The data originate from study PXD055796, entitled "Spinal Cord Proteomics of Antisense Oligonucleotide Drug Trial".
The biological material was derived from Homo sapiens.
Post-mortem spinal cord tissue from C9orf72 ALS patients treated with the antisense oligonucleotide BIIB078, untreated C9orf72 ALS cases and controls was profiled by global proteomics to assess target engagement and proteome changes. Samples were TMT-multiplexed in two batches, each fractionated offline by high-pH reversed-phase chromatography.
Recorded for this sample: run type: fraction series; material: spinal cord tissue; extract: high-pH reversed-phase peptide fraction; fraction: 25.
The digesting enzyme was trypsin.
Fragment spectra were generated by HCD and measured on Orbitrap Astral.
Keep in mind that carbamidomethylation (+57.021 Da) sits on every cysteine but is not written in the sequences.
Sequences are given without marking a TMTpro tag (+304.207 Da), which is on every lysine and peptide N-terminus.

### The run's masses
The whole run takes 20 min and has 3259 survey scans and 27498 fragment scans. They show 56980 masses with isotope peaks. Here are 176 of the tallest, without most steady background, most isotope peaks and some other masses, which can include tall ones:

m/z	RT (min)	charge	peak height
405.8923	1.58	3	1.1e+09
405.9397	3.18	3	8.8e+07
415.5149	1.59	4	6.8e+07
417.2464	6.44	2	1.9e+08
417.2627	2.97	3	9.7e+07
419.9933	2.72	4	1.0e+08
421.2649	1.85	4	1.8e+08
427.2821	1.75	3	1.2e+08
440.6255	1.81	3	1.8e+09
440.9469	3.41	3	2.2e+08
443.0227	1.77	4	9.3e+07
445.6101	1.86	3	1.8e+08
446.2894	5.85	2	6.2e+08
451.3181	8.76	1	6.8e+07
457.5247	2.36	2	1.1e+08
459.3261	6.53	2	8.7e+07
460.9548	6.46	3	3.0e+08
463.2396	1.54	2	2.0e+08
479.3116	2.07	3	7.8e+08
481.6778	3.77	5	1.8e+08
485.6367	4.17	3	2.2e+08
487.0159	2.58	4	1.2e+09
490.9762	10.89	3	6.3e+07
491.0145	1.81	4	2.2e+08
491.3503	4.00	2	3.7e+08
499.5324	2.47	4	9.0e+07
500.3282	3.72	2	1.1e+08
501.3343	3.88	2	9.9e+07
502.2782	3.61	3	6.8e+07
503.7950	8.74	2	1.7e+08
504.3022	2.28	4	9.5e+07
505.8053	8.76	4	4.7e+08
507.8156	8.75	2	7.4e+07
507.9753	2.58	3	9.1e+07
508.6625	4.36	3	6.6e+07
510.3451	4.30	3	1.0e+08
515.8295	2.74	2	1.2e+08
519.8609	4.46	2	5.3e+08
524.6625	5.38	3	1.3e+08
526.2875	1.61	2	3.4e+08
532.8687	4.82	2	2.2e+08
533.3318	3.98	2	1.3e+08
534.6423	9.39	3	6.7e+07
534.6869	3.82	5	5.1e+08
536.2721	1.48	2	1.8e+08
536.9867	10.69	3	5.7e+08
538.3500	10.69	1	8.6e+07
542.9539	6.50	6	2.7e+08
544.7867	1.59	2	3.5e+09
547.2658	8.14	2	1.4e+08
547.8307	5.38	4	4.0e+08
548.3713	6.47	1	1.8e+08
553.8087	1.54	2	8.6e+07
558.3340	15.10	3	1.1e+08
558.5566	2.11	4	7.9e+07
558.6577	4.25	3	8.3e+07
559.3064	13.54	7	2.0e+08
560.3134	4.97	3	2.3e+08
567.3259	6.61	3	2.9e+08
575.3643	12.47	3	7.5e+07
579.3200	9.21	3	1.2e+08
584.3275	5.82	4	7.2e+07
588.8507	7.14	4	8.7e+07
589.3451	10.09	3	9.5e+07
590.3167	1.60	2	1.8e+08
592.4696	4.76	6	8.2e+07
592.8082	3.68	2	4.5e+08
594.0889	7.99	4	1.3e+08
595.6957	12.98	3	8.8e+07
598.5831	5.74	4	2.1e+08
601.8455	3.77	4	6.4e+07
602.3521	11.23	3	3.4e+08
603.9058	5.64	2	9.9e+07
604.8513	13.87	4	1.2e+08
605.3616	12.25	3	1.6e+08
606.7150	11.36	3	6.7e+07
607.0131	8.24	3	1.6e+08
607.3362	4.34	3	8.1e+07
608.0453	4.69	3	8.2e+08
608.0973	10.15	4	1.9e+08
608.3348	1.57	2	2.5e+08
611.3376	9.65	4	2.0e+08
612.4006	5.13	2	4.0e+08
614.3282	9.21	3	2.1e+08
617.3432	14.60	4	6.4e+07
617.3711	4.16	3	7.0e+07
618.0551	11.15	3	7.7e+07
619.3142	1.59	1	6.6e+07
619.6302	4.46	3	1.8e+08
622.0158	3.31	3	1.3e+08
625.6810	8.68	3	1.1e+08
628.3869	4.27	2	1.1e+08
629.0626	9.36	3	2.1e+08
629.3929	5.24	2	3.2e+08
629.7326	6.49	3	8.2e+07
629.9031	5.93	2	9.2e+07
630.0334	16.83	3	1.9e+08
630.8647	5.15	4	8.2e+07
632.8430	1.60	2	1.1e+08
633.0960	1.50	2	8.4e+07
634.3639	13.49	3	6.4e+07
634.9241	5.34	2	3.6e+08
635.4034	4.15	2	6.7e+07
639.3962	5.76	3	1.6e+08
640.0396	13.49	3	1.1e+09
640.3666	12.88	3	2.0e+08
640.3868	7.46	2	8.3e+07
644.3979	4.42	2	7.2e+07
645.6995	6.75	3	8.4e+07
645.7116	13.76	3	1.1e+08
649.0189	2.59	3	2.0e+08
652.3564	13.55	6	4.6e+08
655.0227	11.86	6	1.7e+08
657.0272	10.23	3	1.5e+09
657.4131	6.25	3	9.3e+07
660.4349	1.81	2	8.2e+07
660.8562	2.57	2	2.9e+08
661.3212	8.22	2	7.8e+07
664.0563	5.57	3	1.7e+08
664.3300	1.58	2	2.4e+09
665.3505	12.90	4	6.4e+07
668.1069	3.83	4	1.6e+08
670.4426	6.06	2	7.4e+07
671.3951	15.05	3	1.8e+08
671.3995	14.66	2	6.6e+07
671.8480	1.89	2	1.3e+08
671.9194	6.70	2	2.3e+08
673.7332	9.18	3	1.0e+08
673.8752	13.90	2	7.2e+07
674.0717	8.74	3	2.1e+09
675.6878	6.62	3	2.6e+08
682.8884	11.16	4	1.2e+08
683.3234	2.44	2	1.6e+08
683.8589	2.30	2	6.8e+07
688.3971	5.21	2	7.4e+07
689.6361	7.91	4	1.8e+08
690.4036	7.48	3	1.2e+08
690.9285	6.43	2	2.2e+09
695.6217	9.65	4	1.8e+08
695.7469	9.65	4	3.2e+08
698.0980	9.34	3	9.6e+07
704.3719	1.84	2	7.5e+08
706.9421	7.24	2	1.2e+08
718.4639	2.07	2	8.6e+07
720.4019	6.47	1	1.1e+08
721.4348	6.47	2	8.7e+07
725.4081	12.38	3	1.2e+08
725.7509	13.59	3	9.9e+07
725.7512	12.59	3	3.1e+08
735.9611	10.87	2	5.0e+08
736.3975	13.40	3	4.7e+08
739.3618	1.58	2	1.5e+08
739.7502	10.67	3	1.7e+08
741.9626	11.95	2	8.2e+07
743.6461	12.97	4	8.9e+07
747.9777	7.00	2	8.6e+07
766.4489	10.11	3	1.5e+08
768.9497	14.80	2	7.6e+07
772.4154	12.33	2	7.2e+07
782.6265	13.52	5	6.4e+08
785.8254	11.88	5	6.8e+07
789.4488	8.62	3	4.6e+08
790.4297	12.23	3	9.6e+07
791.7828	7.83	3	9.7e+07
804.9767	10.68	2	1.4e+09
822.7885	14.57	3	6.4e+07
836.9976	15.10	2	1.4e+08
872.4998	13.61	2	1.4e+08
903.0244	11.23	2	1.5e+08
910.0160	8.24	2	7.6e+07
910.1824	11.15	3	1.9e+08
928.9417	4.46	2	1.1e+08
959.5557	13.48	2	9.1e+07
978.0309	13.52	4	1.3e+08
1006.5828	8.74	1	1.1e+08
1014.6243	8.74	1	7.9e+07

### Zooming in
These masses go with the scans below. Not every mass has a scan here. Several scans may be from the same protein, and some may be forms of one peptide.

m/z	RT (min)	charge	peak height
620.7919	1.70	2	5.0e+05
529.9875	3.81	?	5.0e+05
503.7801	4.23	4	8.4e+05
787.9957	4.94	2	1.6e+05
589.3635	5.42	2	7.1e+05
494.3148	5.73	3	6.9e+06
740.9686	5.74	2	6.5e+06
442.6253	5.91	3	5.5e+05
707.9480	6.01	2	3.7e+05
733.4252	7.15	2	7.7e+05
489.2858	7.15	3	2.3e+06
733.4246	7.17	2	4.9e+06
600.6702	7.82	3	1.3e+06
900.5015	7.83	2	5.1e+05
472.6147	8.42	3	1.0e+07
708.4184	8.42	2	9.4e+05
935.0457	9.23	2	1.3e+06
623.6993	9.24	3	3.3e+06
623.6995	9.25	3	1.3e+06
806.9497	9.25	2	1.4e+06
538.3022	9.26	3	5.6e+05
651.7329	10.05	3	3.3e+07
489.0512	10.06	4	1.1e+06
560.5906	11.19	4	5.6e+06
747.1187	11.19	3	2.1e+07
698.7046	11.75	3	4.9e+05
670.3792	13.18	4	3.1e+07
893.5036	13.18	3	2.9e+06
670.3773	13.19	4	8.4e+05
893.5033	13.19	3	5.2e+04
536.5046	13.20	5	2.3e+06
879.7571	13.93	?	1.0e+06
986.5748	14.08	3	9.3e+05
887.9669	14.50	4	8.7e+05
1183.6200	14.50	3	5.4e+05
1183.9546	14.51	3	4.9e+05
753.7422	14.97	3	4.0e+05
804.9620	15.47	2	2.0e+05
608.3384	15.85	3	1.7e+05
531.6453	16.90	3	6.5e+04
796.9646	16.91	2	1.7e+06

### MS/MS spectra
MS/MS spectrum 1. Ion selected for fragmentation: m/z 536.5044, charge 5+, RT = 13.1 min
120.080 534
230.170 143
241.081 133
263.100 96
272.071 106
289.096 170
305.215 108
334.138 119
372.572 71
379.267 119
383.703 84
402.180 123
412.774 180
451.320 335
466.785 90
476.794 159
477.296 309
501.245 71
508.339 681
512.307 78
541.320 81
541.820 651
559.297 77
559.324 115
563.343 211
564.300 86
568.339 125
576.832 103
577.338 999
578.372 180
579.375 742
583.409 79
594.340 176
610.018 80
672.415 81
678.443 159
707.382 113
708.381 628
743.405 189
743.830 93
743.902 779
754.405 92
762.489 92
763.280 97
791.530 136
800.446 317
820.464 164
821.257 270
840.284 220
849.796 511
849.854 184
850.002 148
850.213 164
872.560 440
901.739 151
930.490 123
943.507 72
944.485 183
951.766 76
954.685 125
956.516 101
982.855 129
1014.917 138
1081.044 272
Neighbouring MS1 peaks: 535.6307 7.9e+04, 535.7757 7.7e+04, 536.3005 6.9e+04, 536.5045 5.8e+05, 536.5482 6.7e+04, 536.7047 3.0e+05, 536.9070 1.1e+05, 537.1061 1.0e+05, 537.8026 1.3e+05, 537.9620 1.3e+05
Ions assigned: y1 +K (451.320), y2 +G (508.339), y3 +A (579.375), y4 +V (678.443), y5 +L (791.530), b2++ +SK (412.774), b3++ +E (477.296), b4++ +E (541.820), b5++ +A (577.338), b7++ +FD (708.381), b8++ +A (743.902), b9++ +I (800.446), b11++ +CQ (944.485), y11-H2O++ (754.405), b5-H2O++ (568.339), int(FD) (263.100), int(CQ) (289.096), int(AFD) (334.138), int(ICQ) (402.180), int(CQLV) (501.245), immonium F (120.080), intact tag (305.215)
Call: SKEEAFDAICQLVAGK (prob. 99%)
Protein: Tubulin polymerization-promoting protein family member 3 (TPPP3, Q9BW30)

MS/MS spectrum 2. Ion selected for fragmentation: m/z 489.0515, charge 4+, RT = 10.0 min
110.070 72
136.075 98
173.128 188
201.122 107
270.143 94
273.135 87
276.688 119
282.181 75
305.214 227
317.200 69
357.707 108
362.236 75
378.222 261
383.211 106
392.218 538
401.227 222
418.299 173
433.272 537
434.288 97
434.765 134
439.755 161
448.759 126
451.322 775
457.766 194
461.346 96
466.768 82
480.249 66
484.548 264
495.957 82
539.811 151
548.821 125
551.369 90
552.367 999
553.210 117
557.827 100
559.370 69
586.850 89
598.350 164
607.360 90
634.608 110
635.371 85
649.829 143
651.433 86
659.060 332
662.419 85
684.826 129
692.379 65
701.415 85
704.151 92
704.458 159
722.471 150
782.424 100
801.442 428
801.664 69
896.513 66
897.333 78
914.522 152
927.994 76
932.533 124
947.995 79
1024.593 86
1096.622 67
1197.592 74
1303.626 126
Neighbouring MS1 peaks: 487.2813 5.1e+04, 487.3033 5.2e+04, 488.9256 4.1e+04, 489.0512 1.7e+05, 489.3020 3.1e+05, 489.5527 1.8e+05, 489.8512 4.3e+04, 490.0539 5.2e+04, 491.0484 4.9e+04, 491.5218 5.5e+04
Ions assigned: y1 +K (451.322), y2 +T (552.367), y2++ (276.688), y3 +V (651.433), y4 +A (722.471), b1 +G (362.236), b2 +A (433.272), b7 (932.533), y1-NH3 (434.288), y4-H2O (704.458), b6-H2O (801.442), b7-H2O (914.522), precursor-H2O++++ (484.548), int(APT) (270.143), intact tag (305.214)
Call: GAPTTSLISVAVTK (prob. 99%)
Protein: Alpha-aminoadipic semialdehyde dehydrogenase (ALDH7A1, P49419)

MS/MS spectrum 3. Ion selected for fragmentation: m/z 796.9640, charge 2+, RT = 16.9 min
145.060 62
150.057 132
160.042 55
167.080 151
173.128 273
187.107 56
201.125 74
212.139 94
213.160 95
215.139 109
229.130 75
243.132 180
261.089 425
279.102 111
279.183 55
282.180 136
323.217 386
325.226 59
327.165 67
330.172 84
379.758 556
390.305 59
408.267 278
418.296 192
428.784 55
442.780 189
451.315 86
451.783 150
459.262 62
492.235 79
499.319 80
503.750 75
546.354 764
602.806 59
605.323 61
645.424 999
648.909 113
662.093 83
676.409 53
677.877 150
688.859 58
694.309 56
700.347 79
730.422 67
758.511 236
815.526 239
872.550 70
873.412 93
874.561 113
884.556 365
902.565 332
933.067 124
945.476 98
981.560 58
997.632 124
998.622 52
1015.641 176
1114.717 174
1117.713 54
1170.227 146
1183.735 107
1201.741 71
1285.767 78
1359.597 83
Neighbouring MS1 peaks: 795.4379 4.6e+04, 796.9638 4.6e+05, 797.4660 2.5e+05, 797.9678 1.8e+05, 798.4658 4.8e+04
Ions assigned: y1 +M (150.057), y2 +E (279.102), b1 +I (418.296), b2 +Q (546.354), b3 +V (645.424), b4 +L (758.511), b5 +G (815.526), b6 +S (902.565), b7 +L (1015.641), b8 +V (1114.717), b9 +S (1201.741), y2-H2O (261.089), b6-H2O (884.556), b7-H2O (997.632), b7-NH3 (998.622), b9-H2O (1183.735), a1 (390.305), a6 (874.561), int(GS) (145.060), int(VS) (187.107), int(VL) (213.160), int(LE-CO) (215.139), int(LE) (243.132)
Call: IQVLGSLVSLEM (prob. 99%)
Protein: Alpha-aminoadipic semialdehyde dehydrogenase (ALDH7A1, P49419)

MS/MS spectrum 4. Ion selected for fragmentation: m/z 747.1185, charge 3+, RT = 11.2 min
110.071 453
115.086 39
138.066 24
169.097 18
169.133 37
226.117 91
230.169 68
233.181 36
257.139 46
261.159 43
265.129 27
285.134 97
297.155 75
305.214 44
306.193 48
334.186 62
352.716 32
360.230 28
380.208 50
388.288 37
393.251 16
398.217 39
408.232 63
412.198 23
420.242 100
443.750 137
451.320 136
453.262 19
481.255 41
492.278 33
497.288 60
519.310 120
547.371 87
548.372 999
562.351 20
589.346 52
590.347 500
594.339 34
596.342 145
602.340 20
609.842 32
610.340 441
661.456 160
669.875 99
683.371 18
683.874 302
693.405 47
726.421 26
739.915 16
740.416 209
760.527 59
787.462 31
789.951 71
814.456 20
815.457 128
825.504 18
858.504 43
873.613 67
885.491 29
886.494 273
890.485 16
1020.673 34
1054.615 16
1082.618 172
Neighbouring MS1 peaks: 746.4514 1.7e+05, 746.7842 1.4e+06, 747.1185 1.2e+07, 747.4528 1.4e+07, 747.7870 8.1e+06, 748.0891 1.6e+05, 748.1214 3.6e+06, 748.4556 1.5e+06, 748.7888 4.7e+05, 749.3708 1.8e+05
Ions assigned: y1 +K (451.320), y2 +P (548.372), y3 +I (661.456), y4 +V (760.527), y5 +L (873.613), y6 +F (1020.673), y12++ (825.504), b1 +D (420.242), b2 +V (519.310), b3 +A (590.347), b5 +PQ (815.457), b6 +A (886.494), b8 +PV (1082.618), b9++ +H (610.340), b10++ +F (683.874), b11++ +L (740.416), b12++ +V (789.951), a3 (562.351), a5 (787.462), a6 (858.504), a8 (1054.615), int(AP) (169.097), int(PQ) (226.117), int(HF-CO) (257.139), int(FL) (261.159), int(HF) (285.134), int(APQ) (297.155), int(PVH) (334.186), int(FLV) (360.230), int(HFL) (398.217), int(PVHF) (481.255), int(VHFL) (497.288), int(PVHFL) (594.339), int(PVHFLV) (693.405), immonium H (110.071), intact tag (305.214)
Call: DVAPQAPVHFLVIPK (prob. 99%)
Protein: Adenosine 5'-monophosphoramidase HINT2 (HINT2, Q9BX68)

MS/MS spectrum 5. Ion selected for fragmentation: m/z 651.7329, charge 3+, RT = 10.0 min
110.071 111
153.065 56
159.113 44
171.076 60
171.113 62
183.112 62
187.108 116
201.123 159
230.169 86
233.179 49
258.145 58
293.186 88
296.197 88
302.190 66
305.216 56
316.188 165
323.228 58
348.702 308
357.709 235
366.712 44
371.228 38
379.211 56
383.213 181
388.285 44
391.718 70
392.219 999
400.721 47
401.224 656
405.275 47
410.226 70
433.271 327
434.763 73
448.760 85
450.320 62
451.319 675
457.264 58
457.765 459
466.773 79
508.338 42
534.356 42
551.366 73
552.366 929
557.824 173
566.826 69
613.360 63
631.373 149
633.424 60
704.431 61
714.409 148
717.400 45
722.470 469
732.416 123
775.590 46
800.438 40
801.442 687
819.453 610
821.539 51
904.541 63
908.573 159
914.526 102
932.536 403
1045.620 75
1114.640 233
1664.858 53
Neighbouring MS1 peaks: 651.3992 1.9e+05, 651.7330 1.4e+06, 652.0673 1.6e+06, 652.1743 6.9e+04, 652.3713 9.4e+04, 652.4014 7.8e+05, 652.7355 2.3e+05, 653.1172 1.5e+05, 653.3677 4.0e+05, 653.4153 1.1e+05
Same neutral mass as scan 2, in a different charge state and at about the same time. The peaks in common include that scan's b2, b7, y1, y2 and y4.
Ions assigned: y1 +K (451.319), y2 +T (552.366), y4 +AV (722.470), y5 +V (821.539), y6 +S (908.573), b2 +GA (433.271), b4 +PT (631.373), b5 +T (732.416), b6 +S (819.453), b7 +L (932.536), b8 +I (1045.620), y2-H2O (534.356), y3-H2O (633.424), b4-H2O (613.360), b5-H2O (714.409), b6-H2O (801.442), b7-H2O (914.526), b9-H2O (1114.640), a2 (405.275), a7 (904.541), int(SV-CO) (159.113), int(VA) (171.113), int(SL-H2O) (183.112), int(SV) (187.108), int(SL) (201.123), int(SVA) (258.145), int(ISVA) (371.228), intact tag (305.216)
Call: GAPTTSLISVAVTK (prob. 99%)
Protein: Alpha-aminoadipic semialdehyde dehydrogenase (ALDH7A1, P49419)

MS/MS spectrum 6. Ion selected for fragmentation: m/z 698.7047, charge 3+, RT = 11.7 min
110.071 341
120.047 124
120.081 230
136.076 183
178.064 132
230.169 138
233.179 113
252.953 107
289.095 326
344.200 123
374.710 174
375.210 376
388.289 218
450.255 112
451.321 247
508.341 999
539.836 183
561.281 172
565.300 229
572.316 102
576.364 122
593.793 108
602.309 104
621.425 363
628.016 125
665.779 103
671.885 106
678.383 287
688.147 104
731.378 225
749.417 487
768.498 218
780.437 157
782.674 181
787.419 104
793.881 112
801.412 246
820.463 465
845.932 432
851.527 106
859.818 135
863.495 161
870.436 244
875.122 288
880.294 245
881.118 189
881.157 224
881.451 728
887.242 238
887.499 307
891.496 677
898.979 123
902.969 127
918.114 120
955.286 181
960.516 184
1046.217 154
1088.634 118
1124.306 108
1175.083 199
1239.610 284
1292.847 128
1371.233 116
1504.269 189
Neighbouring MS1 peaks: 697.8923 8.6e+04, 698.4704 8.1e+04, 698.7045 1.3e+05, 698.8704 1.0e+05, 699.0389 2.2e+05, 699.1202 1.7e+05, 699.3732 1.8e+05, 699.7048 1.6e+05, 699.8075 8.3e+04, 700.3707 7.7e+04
Ions assigned: y1 +K (451.321), y2 +G (508.341), y3 +L (621.425), y4 +F (768.498), y7++ +CQM(ox) (602.309), b2 +EM (565.300), b3 +L (678.383), b4 +A (749.417), b5 +A (820.463), b6 +A (891.496), y5-CH4SO (851.527), y7-NH3++ (593.793), a6 (863.495), immonium F (120.081)
Call: EMLAAACQM(ox)FLGK (prob. 99%)
Protein: Flotillin-1 (FLOT1, O75955)

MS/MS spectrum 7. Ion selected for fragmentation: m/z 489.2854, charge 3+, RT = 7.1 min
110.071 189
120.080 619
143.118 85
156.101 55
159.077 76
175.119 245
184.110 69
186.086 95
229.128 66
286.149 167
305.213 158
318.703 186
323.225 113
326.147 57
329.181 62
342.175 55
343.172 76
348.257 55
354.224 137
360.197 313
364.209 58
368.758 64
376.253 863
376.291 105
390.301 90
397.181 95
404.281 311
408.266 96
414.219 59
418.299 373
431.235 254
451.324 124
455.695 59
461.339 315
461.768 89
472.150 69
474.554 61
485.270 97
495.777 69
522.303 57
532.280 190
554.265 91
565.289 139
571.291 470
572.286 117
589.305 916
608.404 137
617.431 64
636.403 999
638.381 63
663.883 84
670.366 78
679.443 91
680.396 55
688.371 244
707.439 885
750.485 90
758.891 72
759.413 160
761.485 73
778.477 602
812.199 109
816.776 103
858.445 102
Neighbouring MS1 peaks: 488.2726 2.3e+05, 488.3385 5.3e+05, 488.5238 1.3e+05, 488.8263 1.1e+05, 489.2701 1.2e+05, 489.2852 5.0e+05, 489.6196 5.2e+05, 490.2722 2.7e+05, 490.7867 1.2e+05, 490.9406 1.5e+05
Ions assigned: y1 +R (175.119), y3 +GQ (360.197), y4 +A (431.235), y5 +T (532.280), y6 +G (589.305), y7 +V (688.371), y8 +A (759.413), b1 +A (376.253), b3 +LF (636.403), b4 +A (707.439), b5 +A (778.477), y2-NH3 (286.149), y3-NH3 (343.172), y6-H2O (571.291), y7-H2O (670.366), a1 (348.257), a2 (461.339), a3 (608.404), a4 (679.443), a5 (750.485), int(GT) (159.077), int(GQ) (186.086), int(AVGT) (329.181), immonium F (120.080), intact tag (305.213)
Call: ALFAAVGTAGQR (prob. 99%)
Protein: Alpha-aminoadipic semialdehyde dehydrogenase (ALDH7A1, P49419)

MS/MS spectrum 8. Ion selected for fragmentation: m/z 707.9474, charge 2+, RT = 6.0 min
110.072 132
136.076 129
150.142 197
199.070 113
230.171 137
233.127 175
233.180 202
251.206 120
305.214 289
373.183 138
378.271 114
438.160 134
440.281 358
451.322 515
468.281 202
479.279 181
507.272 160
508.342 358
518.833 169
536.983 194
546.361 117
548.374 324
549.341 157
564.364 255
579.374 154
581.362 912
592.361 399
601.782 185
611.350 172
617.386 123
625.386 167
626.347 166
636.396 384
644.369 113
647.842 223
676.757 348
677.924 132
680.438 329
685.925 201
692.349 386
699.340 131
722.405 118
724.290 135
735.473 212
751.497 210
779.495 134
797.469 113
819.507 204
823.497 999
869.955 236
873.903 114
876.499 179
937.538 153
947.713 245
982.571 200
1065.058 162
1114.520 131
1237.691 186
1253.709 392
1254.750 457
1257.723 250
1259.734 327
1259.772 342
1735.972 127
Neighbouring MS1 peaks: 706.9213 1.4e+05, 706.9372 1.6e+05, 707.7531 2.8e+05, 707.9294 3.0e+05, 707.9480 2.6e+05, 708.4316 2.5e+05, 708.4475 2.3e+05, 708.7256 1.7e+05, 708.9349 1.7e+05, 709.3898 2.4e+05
Ions assigned: y1 +K (451.322), y2 +G (508.342), y5 +GGL (735.473), b2 +LY (581.362), b3 +V (680.438), immonium Y (136.076), intact tag (305.214)
Call: LYVGGLGK (prob. 90%)
Protein: Soluble calcium-activated nucleotidase 1 (CANT1, Q8WVQ1)

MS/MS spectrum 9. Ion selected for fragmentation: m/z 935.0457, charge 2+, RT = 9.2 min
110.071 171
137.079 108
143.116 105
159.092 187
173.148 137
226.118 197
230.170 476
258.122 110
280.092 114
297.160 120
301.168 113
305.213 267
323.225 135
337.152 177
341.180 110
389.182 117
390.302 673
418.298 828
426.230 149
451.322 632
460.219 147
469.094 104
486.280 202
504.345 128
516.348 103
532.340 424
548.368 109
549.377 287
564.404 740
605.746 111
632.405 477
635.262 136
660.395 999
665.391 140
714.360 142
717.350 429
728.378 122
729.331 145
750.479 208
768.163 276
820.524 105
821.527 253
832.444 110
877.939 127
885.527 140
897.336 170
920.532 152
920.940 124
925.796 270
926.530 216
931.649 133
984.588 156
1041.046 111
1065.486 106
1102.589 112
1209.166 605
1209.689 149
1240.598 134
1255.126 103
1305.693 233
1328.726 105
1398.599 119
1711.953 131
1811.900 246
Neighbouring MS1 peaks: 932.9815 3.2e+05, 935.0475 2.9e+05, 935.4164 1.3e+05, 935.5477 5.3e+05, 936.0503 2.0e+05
Ions assigned: y1 +K (451.322), y2 +L (564.404), y3 +W (750.479), y4 +A (821.527), y5 +Y (984.588), y7 +PQ (1209.689), b1 +I (418.298), b2 +N (532.340), b3 +Q (660.395), b5 +PQ (885.527), b8 +YAW (1305.693), b7-NH3 (1102.589), a1 (390.302), a2 (504.345), a3 (632.405), precursor-NH3++ (926.530), int(QP) (226.118), int(AW) (258.122), int(PQY) (389.182), int(PQYA) (460.219), immonium W (159.092), intact tag (305.213)
Call: INQPQYAWLK (prob. 99%)
Protein: Alpha-aminoadipic semialdehyde dehydrogenase (ALDH7A1, P49419)

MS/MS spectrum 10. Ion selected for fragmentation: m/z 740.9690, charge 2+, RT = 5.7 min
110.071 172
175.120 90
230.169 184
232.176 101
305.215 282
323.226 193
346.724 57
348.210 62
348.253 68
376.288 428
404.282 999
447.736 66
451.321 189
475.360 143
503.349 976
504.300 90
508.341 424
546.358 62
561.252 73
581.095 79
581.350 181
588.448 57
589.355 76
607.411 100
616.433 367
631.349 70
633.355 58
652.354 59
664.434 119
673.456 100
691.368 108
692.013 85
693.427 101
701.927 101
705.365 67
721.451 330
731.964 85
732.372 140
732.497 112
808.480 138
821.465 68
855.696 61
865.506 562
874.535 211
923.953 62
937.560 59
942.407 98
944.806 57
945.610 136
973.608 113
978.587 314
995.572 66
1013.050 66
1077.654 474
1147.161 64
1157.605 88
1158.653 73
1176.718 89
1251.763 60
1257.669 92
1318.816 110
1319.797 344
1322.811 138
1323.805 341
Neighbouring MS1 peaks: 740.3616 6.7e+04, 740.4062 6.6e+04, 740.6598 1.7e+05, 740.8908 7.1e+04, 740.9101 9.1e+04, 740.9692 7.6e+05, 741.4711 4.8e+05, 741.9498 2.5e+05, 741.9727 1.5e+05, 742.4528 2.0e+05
Ions assigned: y1 +K (451.321), y2 +G (508.341), y3 +V (607.411), y4 +G (664.434), y5 +G (721.451), y6 +S (808.480), y7 +G (865.506), y8 +L (978.587), y9 +V (1077.654), b1 +V (404.282), b2 +V (503.349), b3 +L (616.433), b4 +G (673.456), b7 +SGG (874.535), b8 +V (973.608), a1 (376.288), a2 (475.360), a3 (588.448), a8 (945.610), precursor-H2O++ (731.964), intact tag (305.215)
Call: VVLGSGGVGK (prob. 99%)
Protein: Ras-related protein Rap-1A (RAP1A, P62834) (or a close relative)

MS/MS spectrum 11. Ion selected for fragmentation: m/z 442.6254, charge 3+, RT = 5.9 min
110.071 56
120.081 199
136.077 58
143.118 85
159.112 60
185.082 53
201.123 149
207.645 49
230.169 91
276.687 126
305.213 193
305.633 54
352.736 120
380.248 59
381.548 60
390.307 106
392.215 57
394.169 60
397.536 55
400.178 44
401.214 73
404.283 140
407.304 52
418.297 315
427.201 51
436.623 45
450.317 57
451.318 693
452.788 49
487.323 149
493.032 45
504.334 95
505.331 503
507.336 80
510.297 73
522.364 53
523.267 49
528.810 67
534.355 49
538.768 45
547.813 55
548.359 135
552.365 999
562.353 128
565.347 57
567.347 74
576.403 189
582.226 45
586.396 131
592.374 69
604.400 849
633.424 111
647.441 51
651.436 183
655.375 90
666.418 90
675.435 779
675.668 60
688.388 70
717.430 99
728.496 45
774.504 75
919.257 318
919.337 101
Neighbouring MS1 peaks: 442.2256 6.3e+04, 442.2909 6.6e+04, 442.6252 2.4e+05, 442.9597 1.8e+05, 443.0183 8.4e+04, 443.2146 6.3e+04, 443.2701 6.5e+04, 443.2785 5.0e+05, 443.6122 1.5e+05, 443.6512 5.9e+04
Relative to scan 5, this peptide measures about 627.32 Da lighter. Shared peaks include that scan's y1 and y2. Shifted by that mass: scan 5's b8 to 418.297 (b1 here).
Ions assigned: y1 +K (451.318), y2 +T (552.365), y2++ (276.687), y3 +V (651.436), b1 +I (418.297), b2 +S (505.331), b3 +V (604.400), b4 +A (675.435), b5 +V (774.504), y2-H2O (534.355), y3-H2O (633.424), y4-H2O++ (352.736), b2-H2O (487.323), a1 (390.307), a3 (576.403), a4 (647.441), precursor-H2O+++ (436.623), int(VT) (201.123), intact tag (305.213)
Call: ISVAVTK (prob. 99%)
Protein: Alpha-aminoadipic semialdehyde dehydrogenase (ALDH7A1, P49419)

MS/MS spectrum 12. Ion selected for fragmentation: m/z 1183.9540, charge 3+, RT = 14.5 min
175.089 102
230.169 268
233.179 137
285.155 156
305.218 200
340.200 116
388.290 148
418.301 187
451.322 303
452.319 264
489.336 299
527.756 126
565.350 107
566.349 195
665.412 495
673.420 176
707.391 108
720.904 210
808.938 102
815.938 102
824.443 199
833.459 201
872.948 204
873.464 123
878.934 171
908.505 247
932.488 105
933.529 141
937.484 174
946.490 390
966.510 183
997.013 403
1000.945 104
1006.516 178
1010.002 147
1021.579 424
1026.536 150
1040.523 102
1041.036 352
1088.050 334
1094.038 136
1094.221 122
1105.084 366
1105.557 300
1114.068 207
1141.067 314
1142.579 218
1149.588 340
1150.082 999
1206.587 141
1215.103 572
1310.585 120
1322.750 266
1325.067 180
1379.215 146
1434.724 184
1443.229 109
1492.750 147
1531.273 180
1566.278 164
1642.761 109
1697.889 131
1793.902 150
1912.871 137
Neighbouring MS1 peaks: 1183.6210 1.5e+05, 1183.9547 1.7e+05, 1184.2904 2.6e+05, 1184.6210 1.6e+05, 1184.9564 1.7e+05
Ions assigned: y1 +K (451.322), y2 +D (566.349), y3 +V (665.412), y5 +NE (908.505), y6 +L (1021.579), y9 +AMV (1322.750), y18++ (1206.587), y25++ (1566.278), b1 +I (418.301), b2 +A (489.336), b12++ (815.938), b13++ +N (872.948), b14++ +F (946.490), b15++ +T (997.013), b16++ +S (1040.523), b17++ +F (1114.068), b18++ +A (1149.588), b19++ +M (1215.103), b14-H2O++ (937.484), b17-H2O++ (1105.084), b17-NH3++ (1105.557), b18-NH3++ (1141.067), b18++ isotope (1150.082)
Call: IAPRPPNSAQMYNFTSFAMVLNEVDK picked at isotope +1 (prob. 99%)
Protein: Oxysterol-binding protein-related protein 1 (OSBPL1A, Q9BXW6)

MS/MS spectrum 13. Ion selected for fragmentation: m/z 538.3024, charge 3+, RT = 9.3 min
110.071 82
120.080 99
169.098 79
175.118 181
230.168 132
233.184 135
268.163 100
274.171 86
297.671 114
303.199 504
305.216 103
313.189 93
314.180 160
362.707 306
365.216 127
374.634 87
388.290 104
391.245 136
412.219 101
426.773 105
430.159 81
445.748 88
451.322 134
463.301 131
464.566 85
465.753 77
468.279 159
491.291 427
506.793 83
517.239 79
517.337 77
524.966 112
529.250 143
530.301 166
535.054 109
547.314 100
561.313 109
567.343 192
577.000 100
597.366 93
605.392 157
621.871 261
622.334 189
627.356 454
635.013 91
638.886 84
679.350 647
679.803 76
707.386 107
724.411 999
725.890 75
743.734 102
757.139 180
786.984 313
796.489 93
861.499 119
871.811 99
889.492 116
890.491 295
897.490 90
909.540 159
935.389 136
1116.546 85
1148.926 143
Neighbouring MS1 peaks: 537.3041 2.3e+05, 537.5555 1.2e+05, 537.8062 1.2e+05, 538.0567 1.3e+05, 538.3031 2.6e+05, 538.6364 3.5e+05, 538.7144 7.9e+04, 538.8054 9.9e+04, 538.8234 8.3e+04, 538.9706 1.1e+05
Ions assigned: y1 +R (175.118), y5 (530.301), y6 +P (627.356), y6++ (314.180), y7 +P (724.411), y7++ (362.707), b1 +W (491.291), b2 +M (622.334), b3 +G (679.350), b5 +PI (889.492), y7-NH3 (707.386), a1 (463.301), a5 (861.499), int(GPI) (268.163), int(GPIP) (365.216)
Call: WMGPIPPAVNAR (prob. 99%)
Protein: Glutathione S-transferase kappa 1 (GSTK1, Q9Y2Q3)

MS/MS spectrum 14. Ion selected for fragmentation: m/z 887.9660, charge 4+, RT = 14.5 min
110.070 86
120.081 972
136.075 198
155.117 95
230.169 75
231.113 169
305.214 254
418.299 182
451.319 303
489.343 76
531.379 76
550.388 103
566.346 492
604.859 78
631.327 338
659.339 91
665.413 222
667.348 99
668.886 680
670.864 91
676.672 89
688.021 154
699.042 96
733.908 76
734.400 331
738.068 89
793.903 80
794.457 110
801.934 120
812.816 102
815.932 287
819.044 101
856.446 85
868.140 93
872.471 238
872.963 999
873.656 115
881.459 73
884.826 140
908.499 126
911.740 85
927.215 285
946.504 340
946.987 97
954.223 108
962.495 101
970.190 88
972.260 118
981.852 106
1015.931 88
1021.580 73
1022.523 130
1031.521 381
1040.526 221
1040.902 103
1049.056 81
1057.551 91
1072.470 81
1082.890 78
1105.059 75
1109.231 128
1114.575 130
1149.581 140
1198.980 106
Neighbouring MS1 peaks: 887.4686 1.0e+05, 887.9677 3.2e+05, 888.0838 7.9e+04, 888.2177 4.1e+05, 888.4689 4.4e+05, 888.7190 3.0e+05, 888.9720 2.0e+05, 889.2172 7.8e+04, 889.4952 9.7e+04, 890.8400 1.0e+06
Ions assigned: y1 +K (451.319), y2 +D (566.346), y3 +V (665.413), y4 +E (794.457), y5 +N (908.499), y6 +L (1021.580), b1 +I (418.299), b2 +A (489.343), b9++ (604.859), b10++ +Q (668.886), b11++ +M (734.400), b12++ +Y (815.932), b13++ +N (872.963), b14++ +F (946.504), b16++ +TS (1040.526), b18++ +FA (1149.581), b16-H2O++ (1031.521), b17-H2O++ (1105.059), immonium F (120.081), immonium Y (136.075), intact tag (305.214)
Call: IAPRPPNSAQMYNFTSFAMVLNEVDK (prob. 99%)
Protein: Oxysterol-binding protein-related protein 1 (OSBPL1A, Q9BXW6)

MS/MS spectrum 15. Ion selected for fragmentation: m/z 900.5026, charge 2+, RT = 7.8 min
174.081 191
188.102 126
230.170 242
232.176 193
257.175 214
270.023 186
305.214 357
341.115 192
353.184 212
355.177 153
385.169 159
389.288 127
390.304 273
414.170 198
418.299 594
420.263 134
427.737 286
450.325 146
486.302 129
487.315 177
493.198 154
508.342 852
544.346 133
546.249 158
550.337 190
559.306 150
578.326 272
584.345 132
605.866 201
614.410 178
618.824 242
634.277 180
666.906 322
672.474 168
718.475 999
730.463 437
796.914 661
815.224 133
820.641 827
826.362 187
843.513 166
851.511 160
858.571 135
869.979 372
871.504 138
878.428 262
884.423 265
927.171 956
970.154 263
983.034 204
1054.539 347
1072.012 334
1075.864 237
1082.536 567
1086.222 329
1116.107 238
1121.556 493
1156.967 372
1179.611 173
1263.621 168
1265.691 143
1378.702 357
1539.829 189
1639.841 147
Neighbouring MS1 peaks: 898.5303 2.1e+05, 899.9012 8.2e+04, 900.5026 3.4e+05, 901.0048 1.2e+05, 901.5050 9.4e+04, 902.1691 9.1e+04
Ions assigned: y2 +GK (508.342), y4 +PL (718.475), b1 +L (418.299), b2 +C (578.326), b7 (1082.536), a1 (390.304), a2 (550.337), a7 (1054.539), intact tag (305.214)
Call: LCSSCGLPLGK (prob. 90%)
Protein: LIM and calponin homology domains-containing protein 1 (LIMCH1, Q9UPQ0)

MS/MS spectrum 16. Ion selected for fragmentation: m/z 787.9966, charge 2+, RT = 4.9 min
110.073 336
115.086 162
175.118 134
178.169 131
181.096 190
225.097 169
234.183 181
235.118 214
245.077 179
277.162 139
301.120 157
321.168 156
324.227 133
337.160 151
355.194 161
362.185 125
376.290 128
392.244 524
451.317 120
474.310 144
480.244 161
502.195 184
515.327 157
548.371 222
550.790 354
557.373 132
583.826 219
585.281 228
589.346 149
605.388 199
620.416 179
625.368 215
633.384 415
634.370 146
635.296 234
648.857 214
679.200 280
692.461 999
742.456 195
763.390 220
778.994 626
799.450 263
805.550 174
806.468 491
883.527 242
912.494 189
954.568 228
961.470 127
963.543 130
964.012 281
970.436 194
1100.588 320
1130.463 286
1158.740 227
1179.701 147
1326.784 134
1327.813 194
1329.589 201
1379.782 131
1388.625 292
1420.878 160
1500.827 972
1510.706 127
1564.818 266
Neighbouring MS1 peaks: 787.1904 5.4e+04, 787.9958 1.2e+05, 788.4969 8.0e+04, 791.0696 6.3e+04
Ions assigned: y1 +K (451.317), y4 +ALG (692.461), y5 +L (805.550), b1 +S (392.244), b3 +IQ (633.384), b5 +HL (883.527), b6 +A (954.568), a3 (605.388), precursor-H2O++ (778.994), immonium H (110.073)
Call: SIQHLALGK (prob. 99%)
Protein: F-actin-uncapping protein LRRC16A (CARMIL1, Q5VZK9)

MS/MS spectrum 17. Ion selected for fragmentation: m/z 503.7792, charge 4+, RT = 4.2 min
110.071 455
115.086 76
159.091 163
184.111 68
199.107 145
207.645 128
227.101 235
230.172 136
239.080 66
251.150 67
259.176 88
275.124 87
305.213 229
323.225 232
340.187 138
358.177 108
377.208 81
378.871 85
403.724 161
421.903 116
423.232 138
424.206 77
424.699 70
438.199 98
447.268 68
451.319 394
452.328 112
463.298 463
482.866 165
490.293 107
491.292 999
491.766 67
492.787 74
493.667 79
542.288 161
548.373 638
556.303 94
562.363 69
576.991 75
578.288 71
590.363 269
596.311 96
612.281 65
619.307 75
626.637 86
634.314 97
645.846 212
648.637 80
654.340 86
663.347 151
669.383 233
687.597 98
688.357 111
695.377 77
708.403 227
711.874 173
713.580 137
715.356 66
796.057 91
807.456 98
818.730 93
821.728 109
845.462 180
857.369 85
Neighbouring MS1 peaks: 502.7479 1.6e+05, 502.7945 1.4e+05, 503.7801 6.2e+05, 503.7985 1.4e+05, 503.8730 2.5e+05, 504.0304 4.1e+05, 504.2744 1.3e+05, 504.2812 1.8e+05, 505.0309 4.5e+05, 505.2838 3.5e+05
Ions assigned: y1 +K (451.319), y2 +P (548.373), y3 +C (708.403), y4 +H (845.462), y4++ (423.232), y5++ +H (491.766), y6++ +T (542.288), y8++ +EI (663.347), y9++ +P (711.874), b1 +W (491.292), b2 +V (590.363), y8-H2O++ (654.340), a1 (463.298), a2 (562.363), int(PE-CO) (199.107), int(PE) (227.101), int(HH) (275.124), int(PEI) (340.187), int(PEITHH) (715.356), immonium H (110.071), immonium W (159.091), intact tag (305.213)
Call: WVPEITHHCPK (prob. 99%)
Protein: Cell division control protein 42 homolog (CDC42, P60953)

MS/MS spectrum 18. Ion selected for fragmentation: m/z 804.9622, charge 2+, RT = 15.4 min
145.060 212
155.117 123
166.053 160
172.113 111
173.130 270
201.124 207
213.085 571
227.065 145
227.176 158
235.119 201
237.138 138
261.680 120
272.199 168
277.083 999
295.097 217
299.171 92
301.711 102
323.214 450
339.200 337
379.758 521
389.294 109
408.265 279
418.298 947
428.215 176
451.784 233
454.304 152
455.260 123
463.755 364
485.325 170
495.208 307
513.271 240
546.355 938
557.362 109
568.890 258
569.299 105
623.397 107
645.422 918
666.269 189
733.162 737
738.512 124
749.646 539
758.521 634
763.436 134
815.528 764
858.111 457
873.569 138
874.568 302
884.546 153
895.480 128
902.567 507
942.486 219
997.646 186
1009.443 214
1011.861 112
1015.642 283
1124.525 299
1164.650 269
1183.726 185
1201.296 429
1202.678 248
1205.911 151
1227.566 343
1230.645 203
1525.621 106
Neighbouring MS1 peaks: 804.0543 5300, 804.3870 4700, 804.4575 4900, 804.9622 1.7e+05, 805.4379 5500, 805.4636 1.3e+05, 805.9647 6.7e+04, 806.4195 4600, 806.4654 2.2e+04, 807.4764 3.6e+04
Relative to scan 3, the neutral mass is about 16.00 Da heavier. Recurring here: that scan's b1, b2, b3, b5, b6 and b7. Shifted by that mass: scan 3's y1 to 166.053, y2 to 295.097.
Ions assigned: y1 +M(ox) (166.053), y2 +E (295.097), y4 +SL (495.208), b1 +I (418.298), b2 +Q (546.355), b3 +V (645.422), b5 +LG (815.528), b6 +S (902.567), b7 +L (1015.642), y2-H2O (277.083), b6-H2O (884.546), b7-H2O (997.646), b9-H2O (1183.726), a6 (874.568)
Call: IQVLGSLVSLEM(ox) (prob. 99%)
Protein: Alpha-aminoadipic semialdehyde dehydrogenase (ALDH7A1, P49419)

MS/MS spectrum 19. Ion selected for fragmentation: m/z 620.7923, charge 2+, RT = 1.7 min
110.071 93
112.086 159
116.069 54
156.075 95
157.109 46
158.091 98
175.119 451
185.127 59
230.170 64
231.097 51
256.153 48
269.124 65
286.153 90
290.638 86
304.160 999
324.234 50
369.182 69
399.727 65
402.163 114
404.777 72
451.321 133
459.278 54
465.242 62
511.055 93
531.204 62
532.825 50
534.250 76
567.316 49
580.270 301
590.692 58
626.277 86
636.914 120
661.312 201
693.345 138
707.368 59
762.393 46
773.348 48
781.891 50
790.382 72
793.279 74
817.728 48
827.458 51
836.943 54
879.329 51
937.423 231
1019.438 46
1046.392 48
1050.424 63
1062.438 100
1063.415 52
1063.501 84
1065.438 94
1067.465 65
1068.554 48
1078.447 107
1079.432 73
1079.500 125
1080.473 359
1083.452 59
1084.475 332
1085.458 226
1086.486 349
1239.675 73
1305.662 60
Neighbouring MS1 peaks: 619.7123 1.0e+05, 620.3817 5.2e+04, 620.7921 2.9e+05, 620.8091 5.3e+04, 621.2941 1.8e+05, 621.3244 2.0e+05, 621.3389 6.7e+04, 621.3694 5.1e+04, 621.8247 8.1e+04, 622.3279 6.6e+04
Ions assigned: y1 +R (175.119), y2 +E (304.160), y5 +LED (661.312), b1 +C (465.242), b2 +D (580.270), b3 +L (693.345), b5 +ED (937.423), y1-H2O (157.109), y1-NH3 (158.091), y2-H2O (286.153), y3-NH3 (402.163), y4-NH3 (531.204), immonium R-NH3 (112.086)
Call: CDLEDER (prob. 95%)
Protein: Ras-related protein Rap-1A (RAP1A, P62834) (or a close relative)

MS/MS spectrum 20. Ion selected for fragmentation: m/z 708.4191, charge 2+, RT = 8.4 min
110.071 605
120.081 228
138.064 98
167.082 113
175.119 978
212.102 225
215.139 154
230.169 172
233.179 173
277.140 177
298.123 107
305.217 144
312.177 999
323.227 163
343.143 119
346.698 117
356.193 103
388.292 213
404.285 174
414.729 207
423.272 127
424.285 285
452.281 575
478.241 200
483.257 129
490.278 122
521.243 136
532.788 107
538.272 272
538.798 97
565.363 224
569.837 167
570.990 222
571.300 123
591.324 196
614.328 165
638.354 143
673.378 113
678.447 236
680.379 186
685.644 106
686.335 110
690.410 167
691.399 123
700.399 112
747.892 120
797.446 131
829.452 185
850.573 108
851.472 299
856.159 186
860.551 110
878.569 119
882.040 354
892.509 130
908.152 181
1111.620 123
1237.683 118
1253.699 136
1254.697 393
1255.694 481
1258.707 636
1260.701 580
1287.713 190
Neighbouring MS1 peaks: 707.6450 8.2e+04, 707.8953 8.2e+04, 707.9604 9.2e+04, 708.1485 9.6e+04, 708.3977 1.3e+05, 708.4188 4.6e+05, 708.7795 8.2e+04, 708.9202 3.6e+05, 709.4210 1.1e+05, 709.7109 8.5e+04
Ions assigned: y1 +R (175.119), y2 +H (312.177), y4 +PE (538.272), y7 +LSL (851.472), b1 +F (452.281), b2 +L (565.363), b3 +L (678.447), b5 +SL (878.569), y4-NH3 (521.243), b5-H2O (860.551), a1 (424.285), a5 (850.573), immonium H (110.071), immonium F (120.081)
Call: FLLSLPEHR (prob. 99%)
Protein: 26S proteasome non-ATPase regulatory subunit 6 (PSMD6, Q15008)

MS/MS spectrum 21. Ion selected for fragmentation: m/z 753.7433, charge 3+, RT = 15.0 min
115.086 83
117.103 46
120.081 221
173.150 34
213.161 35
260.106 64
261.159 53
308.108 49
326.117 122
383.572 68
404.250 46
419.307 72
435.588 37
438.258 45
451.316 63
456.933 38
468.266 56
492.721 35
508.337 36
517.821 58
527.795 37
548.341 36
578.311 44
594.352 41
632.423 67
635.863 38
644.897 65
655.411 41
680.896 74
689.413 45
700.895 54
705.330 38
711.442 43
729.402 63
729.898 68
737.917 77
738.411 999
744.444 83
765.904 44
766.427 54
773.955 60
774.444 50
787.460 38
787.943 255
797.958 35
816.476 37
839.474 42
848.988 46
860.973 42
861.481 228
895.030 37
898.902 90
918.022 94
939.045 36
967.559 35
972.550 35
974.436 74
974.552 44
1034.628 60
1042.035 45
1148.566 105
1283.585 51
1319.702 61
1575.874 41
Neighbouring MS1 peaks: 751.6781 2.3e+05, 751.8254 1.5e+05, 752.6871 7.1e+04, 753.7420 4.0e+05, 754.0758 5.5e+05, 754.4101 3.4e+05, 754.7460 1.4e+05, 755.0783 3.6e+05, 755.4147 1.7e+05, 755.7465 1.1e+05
Ions assigned: y2 +CF (326.117), b6 (1034.628), b6++ (517.821), b9++ +PQT (680.896), b10++ +D (738.411), b11++ +V (787.943), b12++ +F (861.481), b13++ +L (918.022), b14++ +V (967.559), y2-H2O (308.108), b10-H2O++ (729.402), b10-NH3++ (729.898), int(LV) (213.161), int(VC) (260.106), int(FL) (261.159), immonium F (120.081)
Call: LRPLSYPQTDVFLVCF (prob. 85%)
Protein: Cell division control protein 42 homolog (CDC42, P60953)

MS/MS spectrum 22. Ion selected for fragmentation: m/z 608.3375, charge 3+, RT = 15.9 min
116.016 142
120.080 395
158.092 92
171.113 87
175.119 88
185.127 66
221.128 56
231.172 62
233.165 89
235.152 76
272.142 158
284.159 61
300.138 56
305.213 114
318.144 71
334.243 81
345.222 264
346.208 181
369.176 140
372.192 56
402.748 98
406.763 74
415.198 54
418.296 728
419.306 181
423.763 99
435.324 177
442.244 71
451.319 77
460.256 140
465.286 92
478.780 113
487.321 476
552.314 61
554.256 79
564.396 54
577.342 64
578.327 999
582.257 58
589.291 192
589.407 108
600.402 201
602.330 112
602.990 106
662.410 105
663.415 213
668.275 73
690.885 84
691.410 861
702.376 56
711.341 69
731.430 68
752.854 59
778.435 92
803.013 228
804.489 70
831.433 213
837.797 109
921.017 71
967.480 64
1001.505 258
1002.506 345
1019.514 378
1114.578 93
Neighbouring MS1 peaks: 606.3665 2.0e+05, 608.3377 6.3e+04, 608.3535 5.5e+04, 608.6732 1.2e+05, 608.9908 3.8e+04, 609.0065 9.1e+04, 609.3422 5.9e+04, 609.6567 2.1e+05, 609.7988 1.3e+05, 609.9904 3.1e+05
Ions assigned: no assignments
Call: unidentified

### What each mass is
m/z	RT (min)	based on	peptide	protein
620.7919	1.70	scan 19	CDLEDER	RAP1A (or a close relative)
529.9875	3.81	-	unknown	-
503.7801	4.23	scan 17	WVPEITHHCPK	CDC42
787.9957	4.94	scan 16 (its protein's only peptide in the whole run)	SIQHLALGK	CARMIL1 (rests on one peptide)
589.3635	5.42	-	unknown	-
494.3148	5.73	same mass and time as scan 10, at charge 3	VVLGSGGVGK	RAP1A (or a close relative)
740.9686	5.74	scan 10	VVLGSGGVGK	RAP1A (or a close relative)
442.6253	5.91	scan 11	ISVAVTK	ALDH7A1
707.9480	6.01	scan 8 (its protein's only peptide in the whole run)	LYVGGLGK	CANT1 (rests on one peptide)
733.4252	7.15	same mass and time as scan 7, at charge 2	ALFAAVGTAGQR	ALDH7A1
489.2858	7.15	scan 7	ALFAAVGTAGQR	ALDH7A1
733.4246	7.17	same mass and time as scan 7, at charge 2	ALFAAVGTAGQR	ALDH7A1
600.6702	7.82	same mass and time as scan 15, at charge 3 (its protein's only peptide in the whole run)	LCSSCGLPLGK	LIMCH1 (rests on one peptide)
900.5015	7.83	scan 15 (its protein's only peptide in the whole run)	LCSSCGLPLGK	LIMCH1 (rests on one peptide)
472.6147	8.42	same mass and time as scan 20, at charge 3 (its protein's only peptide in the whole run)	FLLSLPEHR	PSMD6 (rests on one peptide)
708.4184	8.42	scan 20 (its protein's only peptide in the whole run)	FLLSLPEHR	PSMD6 (rests on one peptide)
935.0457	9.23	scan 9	INQPQYAWLK	ALDH7A1
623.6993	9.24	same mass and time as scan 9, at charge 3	INQPQYAWLK	ALDH7A1
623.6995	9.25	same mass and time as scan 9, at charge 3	INQPQYAWLK	ALDH7A1
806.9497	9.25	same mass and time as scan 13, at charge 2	WMGPIPPAVNAR	GSTK1
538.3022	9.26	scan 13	WMGPIPPAVNAR	GSTK1
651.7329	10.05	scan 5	GAPTTSLISVAVTK	ALDH7A1
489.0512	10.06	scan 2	GAPTTSLISVAVTK	ALDH7A1
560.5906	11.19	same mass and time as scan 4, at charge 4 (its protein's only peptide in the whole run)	DVAPQAPVHFLVIPK	HINT2 (rests on one peptide)
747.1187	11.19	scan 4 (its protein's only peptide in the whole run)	DVAPQAPVHFLVIPK	HINT2 (rests on one peptide)
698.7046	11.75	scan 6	EMLAAACQM(ox)FLGK	FLOT1
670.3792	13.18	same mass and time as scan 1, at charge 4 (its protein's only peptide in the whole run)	SKEEAFDAICQLVAGK	TPPP3 (rests on one peptide)
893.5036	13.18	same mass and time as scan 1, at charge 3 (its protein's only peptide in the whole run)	SKEEAFDAICQLVAGK	TPPP3 (rests on one peptide)
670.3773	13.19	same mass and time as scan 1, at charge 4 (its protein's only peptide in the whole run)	SKEEAFDAICQLVAGK	TPPP3 (rests on one peptide)
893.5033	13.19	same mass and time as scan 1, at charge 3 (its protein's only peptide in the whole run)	SKEEAFDAICQLVAGK	TPPP3 (rests on one peptide)
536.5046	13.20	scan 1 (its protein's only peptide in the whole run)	SKEEAFDAICQLVAGK	TPPP3 (rests on one peptide)
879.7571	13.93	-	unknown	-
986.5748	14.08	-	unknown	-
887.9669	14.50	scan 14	IAPRPPNSAQMYNFTSFAMVLNEVDK	OSBPL1A
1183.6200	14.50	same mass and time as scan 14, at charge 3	IAPRPPNSAQMYNFTSFAMVLNEVDK	OSBPL1A
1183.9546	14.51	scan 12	IAPRPPNSAQMYNFTSFAMVLNEVDK picked at isotope +1	OSBPL1A
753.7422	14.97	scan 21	LRPLSYPQTDVFLVCF	CDC42
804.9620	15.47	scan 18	IQVLGSLVSLEM(ox)	ALDH7A1
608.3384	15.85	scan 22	unknown	-
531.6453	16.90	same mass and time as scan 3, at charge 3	IQVLGSLVSLEM	ALDH7A1
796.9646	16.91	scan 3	IQVLGSLVSLEM	ALDH7A1

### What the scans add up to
- Scans 2, 3, 5, 7, 9, 11 and 18: 5 peptides of Alpha-aminoadipic semialdehyde dehydrogenase (ALDH7A1, P49419). These scans cover residues 34-43, 125-136, 219-232 and 318-329 of its 539 residues.
- Scans 10 and 19: 2 peptides of Ras-related protein Rap-1A (RAP1A, P62834). These scans cover residues 7-16 and 118-124 of its 184 residues. Each could also come from a close relative.
- Scans 17 and 21: 2 peptides of Cell division control protein 42 homolog (CDC42, P60953). These scans cover residues 67-82 and 97-107 of its 191 residues.